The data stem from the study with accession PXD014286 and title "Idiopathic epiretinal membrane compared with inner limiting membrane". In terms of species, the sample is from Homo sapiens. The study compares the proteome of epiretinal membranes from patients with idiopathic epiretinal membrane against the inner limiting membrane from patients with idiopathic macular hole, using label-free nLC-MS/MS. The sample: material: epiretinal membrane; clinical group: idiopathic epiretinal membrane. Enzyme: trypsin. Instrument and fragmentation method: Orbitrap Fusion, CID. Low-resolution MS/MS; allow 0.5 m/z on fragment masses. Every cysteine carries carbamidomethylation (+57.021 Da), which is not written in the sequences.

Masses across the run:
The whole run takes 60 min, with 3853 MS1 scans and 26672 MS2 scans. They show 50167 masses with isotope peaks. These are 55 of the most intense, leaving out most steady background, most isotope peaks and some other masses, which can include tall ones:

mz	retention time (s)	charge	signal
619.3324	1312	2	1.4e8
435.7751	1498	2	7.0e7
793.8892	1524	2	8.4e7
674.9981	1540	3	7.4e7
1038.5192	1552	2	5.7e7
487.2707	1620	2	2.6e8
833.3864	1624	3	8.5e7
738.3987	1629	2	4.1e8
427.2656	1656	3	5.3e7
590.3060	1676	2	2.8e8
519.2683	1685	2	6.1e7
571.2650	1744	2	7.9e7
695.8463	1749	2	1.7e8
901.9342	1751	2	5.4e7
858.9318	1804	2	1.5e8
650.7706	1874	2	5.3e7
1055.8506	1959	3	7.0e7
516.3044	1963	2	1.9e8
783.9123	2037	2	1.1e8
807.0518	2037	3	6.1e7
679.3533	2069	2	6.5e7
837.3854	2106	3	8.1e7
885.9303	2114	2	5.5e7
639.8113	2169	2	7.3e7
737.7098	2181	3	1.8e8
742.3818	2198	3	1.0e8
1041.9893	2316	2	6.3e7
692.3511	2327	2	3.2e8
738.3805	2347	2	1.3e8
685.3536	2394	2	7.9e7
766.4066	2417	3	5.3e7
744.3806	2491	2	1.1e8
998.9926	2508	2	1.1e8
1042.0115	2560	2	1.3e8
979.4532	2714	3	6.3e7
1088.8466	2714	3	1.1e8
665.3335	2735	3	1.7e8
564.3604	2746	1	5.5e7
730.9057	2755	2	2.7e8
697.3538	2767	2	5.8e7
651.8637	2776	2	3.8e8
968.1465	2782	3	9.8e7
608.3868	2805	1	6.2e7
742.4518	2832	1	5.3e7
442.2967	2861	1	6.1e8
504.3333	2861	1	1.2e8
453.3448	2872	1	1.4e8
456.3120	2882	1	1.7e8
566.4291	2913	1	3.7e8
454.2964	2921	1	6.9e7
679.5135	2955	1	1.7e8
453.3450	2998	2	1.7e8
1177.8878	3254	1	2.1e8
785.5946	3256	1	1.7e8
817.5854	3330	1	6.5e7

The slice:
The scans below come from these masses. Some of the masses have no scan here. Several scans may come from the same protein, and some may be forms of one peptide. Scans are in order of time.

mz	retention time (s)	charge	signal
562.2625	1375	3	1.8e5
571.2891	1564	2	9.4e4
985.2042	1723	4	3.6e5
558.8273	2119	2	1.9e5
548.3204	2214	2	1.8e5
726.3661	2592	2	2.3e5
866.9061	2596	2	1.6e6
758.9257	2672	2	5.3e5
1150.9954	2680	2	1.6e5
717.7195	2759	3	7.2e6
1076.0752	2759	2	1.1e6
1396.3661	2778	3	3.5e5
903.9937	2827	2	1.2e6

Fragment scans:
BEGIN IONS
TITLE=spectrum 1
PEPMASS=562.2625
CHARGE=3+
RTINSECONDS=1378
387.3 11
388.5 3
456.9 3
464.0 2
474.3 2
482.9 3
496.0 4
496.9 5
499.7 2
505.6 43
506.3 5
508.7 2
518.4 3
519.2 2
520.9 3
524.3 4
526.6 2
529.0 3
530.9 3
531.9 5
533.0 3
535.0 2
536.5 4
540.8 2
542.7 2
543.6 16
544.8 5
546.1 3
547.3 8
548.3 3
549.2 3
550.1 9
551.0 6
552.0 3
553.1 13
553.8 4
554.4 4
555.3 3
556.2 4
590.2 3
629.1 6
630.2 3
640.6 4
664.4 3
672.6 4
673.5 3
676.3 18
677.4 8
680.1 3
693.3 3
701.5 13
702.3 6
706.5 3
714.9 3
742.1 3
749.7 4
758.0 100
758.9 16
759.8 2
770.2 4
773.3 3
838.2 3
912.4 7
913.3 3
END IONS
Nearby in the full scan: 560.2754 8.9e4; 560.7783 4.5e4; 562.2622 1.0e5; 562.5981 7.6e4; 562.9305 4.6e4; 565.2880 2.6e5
Sequence: GARGDPGFPGAQGEPGSQ 0.50
From: Collagen alpha-2(IV) chain (COL4A2, P08572), if the peptide is right
Assignments:
ion	m/z
b8	758.0
b8 iso1	758.9
b10	912.4
y8	773.3
b10 iso1	913.3

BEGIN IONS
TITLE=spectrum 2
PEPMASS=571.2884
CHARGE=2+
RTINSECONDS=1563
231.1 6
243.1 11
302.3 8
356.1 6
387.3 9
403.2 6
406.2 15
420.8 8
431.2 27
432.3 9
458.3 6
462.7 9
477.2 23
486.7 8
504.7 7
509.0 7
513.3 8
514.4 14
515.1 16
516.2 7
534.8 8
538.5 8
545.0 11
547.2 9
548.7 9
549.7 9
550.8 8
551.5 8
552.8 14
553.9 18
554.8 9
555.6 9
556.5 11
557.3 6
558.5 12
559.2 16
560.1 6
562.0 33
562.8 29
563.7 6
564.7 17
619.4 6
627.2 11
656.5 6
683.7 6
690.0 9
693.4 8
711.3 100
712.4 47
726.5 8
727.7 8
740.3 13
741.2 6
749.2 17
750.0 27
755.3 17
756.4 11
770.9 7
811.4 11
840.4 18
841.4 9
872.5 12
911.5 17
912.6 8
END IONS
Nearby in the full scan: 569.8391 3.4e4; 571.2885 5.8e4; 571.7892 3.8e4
Sequence: GMLEPVQRPD 0.99
From: Basement membrane-specific heparan sulfate proteoglycan core protein (HSPG2, P98160)
Assignments:
ion	m/z
y6	711.3
y6 iso1	712.4
precursor-18^2+	562.0
b4	431.2
y8^2+	477.2
y7	840.4
b7	755.3
b8	911.5
y4	515.1
b6	627.2
b7 iso1	756.4
y3	387.3
b4 iso1	432.3
y7 iso1	841.4
y7^2+	420.8
b8 iso1	912.6
y6-18	693.4
b3	302.3
y4 iso1	516.2
y6^2+	356.1
y2	231.1
a4	403.2

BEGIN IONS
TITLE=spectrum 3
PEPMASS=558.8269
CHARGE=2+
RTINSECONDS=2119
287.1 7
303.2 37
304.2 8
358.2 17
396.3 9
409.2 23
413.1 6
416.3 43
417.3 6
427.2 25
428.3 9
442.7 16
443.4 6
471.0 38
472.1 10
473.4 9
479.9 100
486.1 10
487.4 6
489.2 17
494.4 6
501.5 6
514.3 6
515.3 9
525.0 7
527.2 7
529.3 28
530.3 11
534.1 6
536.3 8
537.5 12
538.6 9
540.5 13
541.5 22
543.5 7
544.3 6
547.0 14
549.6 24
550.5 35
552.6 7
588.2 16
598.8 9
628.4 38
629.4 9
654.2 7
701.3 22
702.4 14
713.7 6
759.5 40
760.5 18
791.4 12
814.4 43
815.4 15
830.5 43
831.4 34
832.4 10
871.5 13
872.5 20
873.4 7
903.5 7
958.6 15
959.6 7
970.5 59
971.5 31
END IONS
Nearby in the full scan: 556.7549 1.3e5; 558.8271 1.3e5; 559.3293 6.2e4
Sequence: SAQAMVLLGVK 0.99
From: Collagen alpha-1(XVIII) chain (COL18A1, P39060)
Assignments:
ion	m/z
y9^2+	479.9
b10	970.5
b8	814.4
y4	416.3
y8	830.5
y7	759.5
y6	628.4
y3	303.2
b10 iso1	971.5
y5	529.3
b7	701.3
y7 iso1	760.5
b4	358.2
b5	489.2
b6	588.2
y9	958.6
b8 iso1	815.4
b9	871.5
y5 iso1	530.3
y6 iso1	629.4
y10^2+	515.3
y9 iso1	959.6
b3	287.1
y4 iso1	417.3

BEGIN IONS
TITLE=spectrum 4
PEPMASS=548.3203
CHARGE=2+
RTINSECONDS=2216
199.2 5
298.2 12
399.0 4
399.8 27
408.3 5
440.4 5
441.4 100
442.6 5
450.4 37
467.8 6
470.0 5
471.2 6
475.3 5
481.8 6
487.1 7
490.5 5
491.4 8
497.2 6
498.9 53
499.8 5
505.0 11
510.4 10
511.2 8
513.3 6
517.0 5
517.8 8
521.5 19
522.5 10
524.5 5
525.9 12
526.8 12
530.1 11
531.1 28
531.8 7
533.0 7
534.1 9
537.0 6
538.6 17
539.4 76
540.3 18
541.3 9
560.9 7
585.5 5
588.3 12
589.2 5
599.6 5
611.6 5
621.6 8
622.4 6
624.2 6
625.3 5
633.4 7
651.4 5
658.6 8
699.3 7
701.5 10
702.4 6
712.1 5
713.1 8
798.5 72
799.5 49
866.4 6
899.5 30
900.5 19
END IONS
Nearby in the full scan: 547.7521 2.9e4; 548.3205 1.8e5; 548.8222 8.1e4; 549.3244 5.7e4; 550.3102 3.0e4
Sequence: VPTPIINWR 0.99
From: Basement membrane-specific heparan sulfate proteoglycan core protein (HSPG2, P98160)
Assignments:
ion	m/z
y7-18^2+	441.4
precursor-18^2+	539.4
y6	798.5
y8^2+	498.9
y7^2+	450.4
y7	899.5
y6^2+	399.8
y7 iso1	900.5
y4	588.3
b3	298.2
y5	701.5
y4 iso1	589.2
y3	475.3

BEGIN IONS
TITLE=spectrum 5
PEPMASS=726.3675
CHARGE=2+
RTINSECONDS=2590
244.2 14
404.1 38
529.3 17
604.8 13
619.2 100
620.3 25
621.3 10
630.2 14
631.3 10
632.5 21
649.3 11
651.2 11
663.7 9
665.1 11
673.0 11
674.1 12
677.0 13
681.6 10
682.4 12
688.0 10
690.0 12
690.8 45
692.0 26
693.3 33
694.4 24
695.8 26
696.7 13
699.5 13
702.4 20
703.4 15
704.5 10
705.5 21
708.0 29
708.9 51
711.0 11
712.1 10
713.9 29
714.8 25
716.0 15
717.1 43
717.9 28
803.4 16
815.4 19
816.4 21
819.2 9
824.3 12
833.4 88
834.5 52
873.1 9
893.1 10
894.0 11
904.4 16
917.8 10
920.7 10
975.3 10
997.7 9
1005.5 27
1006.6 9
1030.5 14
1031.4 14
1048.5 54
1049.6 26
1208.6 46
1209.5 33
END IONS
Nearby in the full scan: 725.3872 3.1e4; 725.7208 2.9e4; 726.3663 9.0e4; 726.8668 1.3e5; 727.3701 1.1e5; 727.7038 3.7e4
Sequence: LYGITTALSQCPQ 0.99
From: Nidogen-1 (NID1, P14543)
Assignments:
ion	m/z
y5	619.2
b8	833.4
b10	1048.5
b8 iso1	834.5
b11	1208.6
precursor-18^2+	717.1
y3	404.1
b11 iso1	1209.5
y9	1005.5
b10 iso1	1049.6
y5 iso1	620.3
b7-18	702.4
b8-18	815.4
y7	803.4
y8	904.4
b10-18	1030.5
y2	244.2
b6	649.3
y9 iso1	1006.6

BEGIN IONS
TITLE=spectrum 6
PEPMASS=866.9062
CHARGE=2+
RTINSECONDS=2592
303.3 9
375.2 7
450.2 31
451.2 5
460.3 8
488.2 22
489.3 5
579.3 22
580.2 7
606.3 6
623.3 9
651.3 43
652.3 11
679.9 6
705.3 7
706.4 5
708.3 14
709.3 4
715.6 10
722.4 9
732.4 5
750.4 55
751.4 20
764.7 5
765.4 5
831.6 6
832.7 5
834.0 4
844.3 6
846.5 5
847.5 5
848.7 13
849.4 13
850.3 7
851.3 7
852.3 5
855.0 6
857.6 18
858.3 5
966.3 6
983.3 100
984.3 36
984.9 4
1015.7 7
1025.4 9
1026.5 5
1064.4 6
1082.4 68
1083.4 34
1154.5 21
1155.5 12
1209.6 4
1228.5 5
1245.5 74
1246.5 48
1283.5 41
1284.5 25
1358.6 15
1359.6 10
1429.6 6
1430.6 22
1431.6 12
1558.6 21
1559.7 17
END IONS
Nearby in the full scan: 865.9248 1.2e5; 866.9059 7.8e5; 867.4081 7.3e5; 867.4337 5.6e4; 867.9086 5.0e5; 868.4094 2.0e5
Sequence: GFVALYVDCEEFQR 0.99
From: Collagen alpha-1(XVIII) chain (COL18A1, P39060)
Assignments:
ion	m/z
y7	983.3
y9	1245.5
y8	1082.4
b7	750.4
y9 iso1	1246.5
b6	651.3
b11	1283.5
y7 iso1	984.3
y8 iso1	1083.4
y3	450.2
b11 iso1	1284.5
y4	579.3
b12	1430.6
b5	488.2
b13	1558.6
b10	1154.5
b7 iso1	751.4
b13 iso1	1559.7
y10	1358.6
y5	708.3
b12 iso1	1431.6
b10 iso1	1155.5
b6 iso1	652.3
y11^2+	715.6
y10 iso1	1359.6
a6 or y9^2+	623.3
y2	303.3
a7	722.4
b9	1025.4
a5	460.3
y4 iso1	580.2
b4	375.2
y10^2+	679.9
y11	1429.6
y7-17	966.3
y8-18	1064.4
y9-17	1228.5
y3 iso1	451.2
b5 iso1	489.3
b9 iso1	1026.5
b7-18	732.4
y5 iso1	709.3

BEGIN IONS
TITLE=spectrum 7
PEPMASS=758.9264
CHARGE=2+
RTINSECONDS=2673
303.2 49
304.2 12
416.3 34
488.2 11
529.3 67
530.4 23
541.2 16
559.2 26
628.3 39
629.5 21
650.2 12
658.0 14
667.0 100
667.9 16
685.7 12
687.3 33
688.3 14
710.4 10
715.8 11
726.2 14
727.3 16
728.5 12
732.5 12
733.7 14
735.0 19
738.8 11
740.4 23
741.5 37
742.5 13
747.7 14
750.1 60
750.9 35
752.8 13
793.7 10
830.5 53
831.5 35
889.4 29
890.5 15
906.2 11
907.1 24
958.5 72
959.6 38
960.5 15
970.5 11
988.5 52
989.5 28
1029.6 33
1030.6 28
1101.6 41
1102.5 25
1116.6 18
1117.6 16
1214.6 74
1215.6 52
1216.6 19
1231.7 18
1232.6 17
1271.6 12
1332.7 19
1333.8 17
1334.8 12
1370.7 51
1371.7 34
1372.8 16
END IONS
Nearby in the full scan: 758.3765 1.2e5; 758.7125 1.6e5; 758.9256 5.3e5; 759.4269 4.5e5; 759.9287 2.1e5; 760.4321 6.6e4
Compared with scan 3, this peptide measures about 400.20 Da heavier. Shared peaks include that scan's y3, y4, y5, y6, y8 and y9. Moved by the same mass: scan 3's b3 to 687.3 (b7 here), b5 to 889.4 (b9 here), b6 to 988.5 (b10 here), b7 to 1101.6 (b11 here), b8 to 1214.6 (b12 here).
Sequence: AITDSAQAMVLLGVK 0.99
From: Collagen alpha-1(XVIII) chain (COL18A1, P39060)
Assignments:
ion	m/z
y13^2+	667.0
b12	1214.6
y9	958.5
y5	529.3
precursor-18^2+	750.1
y8	830.5
b12 iso1	1215.6
b10	988.5
b14	1370.7
y3	303.2
b11	1101.6
y6	628.3
y9 iso1	959.6
y8 iso1	831.5
b14 iso1	1371.7
y4	416.3
b7	687.3
y10	1029.6
b9	889.4
b10 iso1	989.5
b6	559.2
b11 iso1	1102.5
b8-18	740.4
y5 iso1	530.4
y6 iso1	629.5
y13	1332.7
y11	1116.6
y12	1231.7
y13 iso1	1333.8
y12 iso1	1232.6
y11 iso1	1117.6
b6-18	541.2
b9 iso1	890.5
b7 iso1	688.3
b13	1271.6
b10-18	970.5
b5	488.2

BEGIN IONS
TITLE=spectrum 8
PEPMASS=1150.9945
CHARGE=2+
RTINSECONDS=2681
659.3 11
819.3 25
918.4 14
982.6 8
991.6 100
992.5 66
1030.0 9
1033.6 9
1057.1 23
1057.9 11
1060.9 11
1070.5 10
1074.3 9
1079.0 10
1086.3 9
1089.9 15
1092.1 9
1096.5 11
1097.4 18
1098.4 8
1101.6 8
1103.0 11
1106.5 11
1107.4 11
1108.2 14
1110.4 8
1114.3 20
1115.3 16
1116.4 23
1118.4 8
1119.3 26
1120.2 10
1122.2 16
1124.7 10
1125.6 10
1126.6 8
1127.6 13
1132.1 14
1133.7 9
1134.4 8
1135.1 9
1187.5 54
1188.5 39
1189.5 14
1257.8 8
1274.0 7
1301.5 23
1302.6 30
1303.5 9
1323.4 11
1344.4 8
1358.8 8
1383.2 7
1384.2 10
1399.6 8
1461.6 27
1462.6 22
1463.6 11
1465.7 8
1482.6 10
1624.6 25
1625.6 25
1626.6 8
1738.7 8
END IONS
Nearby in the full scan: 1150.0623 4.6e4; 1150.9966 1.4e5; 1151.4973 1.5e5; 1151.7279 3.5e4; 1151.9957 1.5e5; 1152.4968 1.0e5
Sequence: STMPFLYCNPGDVCYYASR 0.99
From: Collagen alpha-2(IV) chain (COL4A2, P08572)
Assignments:
ion	m/z
y16^2+	991.6
y10	1187.5
y10 iso1	1188.5
y12	1461.6
y13 or b14-18	1624.6
y6	819.3
y11	1301.5
y17^2+	1057.1
y12 iso1	1462.6
b9	1114.3
b9-17	1097.4
b9 iso1	1115.3
y7	918.4
b9-18	1096.5
y5 or b6-18	659.3
b13	1482.6
b9-17 iso1	1098.4
b13-17	1465.7

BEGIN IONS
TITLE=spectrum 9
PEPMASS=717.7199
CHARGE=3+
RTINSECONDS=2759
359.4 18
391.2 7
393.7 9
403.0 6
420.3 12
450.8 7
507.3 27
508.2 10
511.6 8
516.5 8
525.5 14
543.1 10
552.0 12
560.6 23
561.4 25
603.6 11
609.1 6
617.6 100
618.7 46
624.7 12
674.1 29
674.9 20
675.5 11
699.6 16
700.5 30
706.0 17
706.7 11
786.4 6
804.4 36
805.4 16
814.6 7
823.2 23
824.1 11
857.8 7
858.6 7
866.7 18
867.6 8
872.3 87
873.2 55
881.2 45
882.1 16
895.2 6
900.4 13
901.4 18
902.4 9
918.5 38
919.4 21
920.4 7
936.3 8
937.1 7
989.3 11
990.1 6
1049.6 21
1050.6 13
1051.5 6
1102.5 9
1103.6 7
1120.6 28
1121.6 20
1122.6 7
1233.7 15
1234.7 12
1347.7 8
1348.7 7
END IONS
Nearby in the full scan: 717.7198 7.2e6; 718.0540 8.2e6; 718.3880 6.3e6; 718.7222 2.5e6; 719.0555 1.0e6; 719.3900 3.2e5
Sequence: DFQPVLHLVALNSPLSGGMR 0.99
From: Collagen alpha-1(XVIII) chain (COL18A1, P39060)
Assignments:
ion	m/z
b11^2+	617.6
y17^2+	881.2
y9	918.5
y8	804.4
b6	700.5
b10	1120.6
y5	507.3
b15^2+	823.2
y9 iso1	919.4
b9	1049.6
b10 iso1	1121.6
b12^2+	674.9
y7^2+	359.4
b16^2+	866.7
y8 iso1	805.4
b11	1233.7
b9^2+	525.5
b9 iso1	1050.6
y9-18	900.4
b11 iso1	1234.7
y4	420.3
y11^2+ or b10-18^2+	552.0
b19^2+	989.3
y5 iso1	508.2
y11	1102.5
b12	1347.7
b3	391.2
b12 iso1	1348.7
y11 iso1	1103.6
y8-18	786.4
b17^2+	895.2

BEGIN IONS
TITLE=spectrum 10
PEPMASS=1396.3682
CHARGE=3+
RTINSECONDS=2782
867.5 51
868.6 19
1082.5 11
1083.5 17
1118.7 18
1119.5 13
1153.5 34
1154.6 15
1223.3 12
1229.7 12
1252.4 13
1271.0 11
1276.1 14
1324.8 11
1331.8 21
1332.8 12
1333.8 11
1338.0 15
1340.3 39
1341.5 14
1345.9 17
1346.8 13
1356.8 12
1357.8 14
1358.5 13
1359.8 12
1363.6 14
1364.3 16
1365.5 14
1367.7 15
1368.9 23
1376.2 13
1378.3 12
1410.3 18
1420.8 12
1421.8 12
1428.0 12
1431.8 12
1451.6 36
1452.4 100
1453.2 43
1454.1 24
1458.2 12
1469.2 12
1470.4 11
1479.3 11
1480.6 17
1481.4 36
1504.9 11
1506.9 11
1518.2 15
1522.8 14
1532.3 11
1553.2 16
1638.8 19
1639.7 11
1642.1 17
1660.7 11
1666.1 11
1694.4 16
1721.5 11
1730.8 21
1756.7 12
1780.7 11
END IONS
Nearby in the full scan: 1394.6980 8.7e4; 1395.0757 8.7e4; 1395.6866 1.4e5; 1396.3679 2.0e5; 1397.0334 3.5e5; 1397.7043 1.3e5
Sequence: YTLSYTAGPQGSPLSDPDVQITGNN[Deamidated]IMLVASQPALQGPER 0.35; alternatively YTLSYTAGPQGSPLSDPDVQITGN[Deamidated]NIMLVASQPALQGPER 0.30; alternatively YTLSYTAGPQGSPLSDPDVQ[Deamidated]ITGNNIMLVASQPALQGPER 0.15
From: Basement membrane-specific heparan sulfate proteoglycan core protein (HSPG2, P98160), if the peptide is right
Assignments (first sequence):
ion	m/z
y8	867.5
y28^2+	1481.4
y11	1153.5
y8 iso1	868.6
b16	1638.8
y30^2+ or b30^2+	1553.2
y33^2+	1694.4
y11 iso1	1154.6
y26^2+	1376.2
b24-18^2+	1223.3
y35^2+	1780.7
y10 or b10	1082.5
y32^2+	1666.1
b16 iso1	1639.7

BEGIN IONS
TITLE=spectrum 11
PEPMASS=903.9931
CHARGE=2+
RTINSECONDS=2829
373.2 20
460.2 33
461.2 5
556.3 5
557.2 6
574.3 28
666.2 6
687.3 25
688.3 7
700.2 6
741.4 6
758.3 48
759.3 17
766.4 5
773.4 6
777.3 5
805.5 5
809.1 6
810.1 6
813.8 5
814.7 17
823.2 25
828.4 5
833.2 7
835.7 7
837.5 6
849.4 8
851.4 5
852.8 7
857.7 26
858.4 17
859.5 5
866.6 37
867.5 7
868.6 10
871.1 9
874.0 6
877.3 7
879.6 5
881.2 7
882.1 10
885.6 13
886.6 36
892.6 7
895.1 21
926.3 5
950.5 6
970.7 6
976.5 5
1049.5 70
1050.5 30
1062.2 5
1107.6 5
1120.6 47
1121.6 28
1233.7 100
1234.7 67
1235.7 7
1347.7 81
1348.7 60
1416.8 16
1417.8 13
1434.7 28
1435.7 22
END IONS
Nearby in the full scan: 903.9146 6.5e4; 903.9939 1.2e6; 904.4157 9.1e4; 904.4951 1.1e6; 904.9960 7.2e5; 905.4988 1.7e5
Against scan 9, the neutral mass is about 344.17 Da lighter. Recurring here: scan 9's b6, b9, b10, b11, b12, b15^2+ and b16^2+. Shifted by that mass: scan 9's y8 to 460.2 (y5 here), y9 to 574.3 (y6 here), y11 to 758.3 (y8 here).
Sequence: DFQPVLHLVALNSPLSG 0.99
From: Collagen alpha-1(XVIII) chain (COL18A1, P39060)
Assignments:
ion	m/z
b11	1233.7
b12	1347.7
b9	1049.5
b11 iso1	1234.7
b12 iso1	1348.7
y8	758.3
b10	1120.6
b16^2+	866.6
y5	460.2
b9 iso1	1050.5
y6	574.3
b13	1434.7
b10 iso1	1121.6
b15^2+	823.2
y7	687.3
b13 iso1	1435.7
precursor-18^2+	895.1
y4	373.2
y8 iso1	759.3
y14	1416.8
y14 iso1	1417.8
y7 iso1	688.3
b7	837.5
b6	700.2
y8-17	741.4
y10	970.7
y6-17	557.2
b8	950.5
y6-18	556.3
y5 iso1	461.2
y11	1107.6

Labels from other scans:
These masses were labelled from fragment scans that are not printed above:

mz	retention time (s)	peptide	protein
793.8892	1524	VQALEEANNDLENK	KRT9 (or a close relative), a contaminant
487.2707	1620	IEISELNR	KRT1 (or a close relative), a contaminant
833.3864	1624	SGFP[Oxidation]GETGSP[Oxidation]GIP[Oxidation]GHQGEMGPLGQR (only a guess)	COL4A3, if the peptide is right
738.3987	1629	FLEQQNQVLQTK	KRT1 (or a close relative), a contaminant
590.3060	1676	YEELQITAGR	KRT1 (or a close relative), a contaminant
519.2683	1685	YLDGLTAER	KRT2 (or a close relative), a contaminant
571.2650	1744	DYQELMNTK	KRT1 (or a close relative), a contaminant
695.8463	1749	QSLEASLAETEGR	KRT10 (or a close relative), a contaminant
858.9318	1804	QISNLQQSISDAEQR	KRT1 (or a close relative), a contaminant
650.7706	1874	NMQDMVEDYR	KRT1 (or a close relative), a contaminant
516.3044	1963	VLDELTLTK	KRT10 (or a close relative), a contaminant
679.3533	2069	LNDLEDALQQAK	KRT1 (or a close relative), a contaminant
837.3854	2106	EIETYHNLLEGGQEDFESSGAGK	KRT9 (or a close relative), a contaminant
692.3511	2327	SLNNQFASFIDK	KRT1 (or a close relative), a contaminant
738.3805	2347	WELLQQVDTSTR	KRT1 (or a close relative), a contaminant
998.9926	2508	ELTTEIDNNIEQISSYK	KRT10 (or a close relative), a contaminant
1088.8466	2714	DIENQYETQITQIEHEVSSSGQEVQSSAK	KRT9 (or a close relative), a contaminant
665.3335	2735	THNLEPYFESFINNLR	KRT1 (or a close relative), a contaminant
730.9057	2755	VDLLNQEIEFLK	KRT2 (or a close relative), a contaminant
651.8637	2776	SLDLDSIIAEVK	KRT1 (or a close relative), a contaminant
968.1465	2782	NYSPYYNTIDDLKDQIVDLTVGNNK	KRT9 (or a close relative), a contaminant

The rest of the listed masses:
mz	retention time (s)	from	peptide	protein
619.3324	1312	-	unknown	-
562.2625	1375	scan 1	GARGDPGFPGAQGEPGSQ (only a guess)	COL4A2, if the peptide is right
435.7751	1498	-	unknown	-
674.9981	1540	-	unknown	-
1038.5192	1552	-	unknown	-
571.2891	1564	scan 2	GMLEPVQRPD	HSPG2
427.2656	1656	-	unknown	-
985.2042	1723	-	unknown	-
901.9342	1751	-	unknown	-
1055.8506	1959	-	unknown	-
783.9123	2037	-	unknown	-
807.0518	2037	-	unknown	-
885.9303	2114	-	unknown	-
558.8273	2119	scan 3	SAQAMVLLGVK	COL18A1
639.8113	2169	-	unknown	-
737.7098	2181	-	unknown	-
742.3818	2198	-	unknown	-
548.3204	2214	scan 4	VPTPIINWR	HSPG2
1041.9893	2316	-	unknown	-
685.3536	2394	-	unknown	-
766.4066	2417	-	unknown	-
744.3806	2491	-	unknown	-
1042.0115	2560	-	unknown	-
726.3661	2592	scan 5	LYGITTALSQCPQ	NID1
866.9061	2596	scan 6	GFVALYVDCEEFQR	COL18A1
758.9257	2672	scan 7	AITDSAQAMVLLGVK	COL18A1
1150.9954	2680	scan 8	STMPFLYCNPGDVCYYASR	COL4A2
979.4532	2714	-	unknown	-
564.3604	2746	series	probably an ethoxylated polymer, one of a series 44.026 Da apart in neutral mass	-
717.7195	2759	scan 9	DFQPVLHLVALNSPLSGGMR	COL18A1
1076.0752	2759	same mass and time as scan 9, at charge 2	DFQPVLHLVALNSPLSGGMR	COL18A1
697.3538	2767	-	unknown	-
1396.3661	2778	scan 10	YTLSYTAGPQGSPLSDPDVQITGNN[Deamidated]IMLVASQPALQGPER (only a guess)	HSPG2, if the peptide is right
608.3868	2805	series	probably an ethoxylated polymer, one of a series 44.026 Da apart in neutral mass	-
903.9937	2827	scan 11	DFQPVLHLVALNSPLSG	COL18A1
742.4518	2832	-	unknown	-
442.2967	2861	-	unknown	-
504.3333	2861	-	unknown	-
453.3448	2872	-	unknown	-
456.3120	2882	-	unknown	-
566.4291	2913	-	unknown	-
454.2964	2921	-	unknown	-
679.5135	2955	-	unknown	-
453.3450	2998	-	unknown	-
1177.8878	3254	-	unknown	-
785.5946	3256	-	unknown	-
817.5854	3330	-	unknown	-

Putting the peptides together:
- Scans 2 and 4: 2 peptides of Basement membrane-specific heparan sulfate proteoglycan core protein (HSPG2, P98160). These scans cover residues 433-441 and 625-634 of its 4391 residues. Scan 10 may belong here too.
- Scans 3, 6, 7, 9 and 11: 5 peptides of Collagen alpha-1(XVIII) chain (COL18A1, P39060). These scans cover residues 525-539, 587-600 and 1576-1595 of its 1754 residues.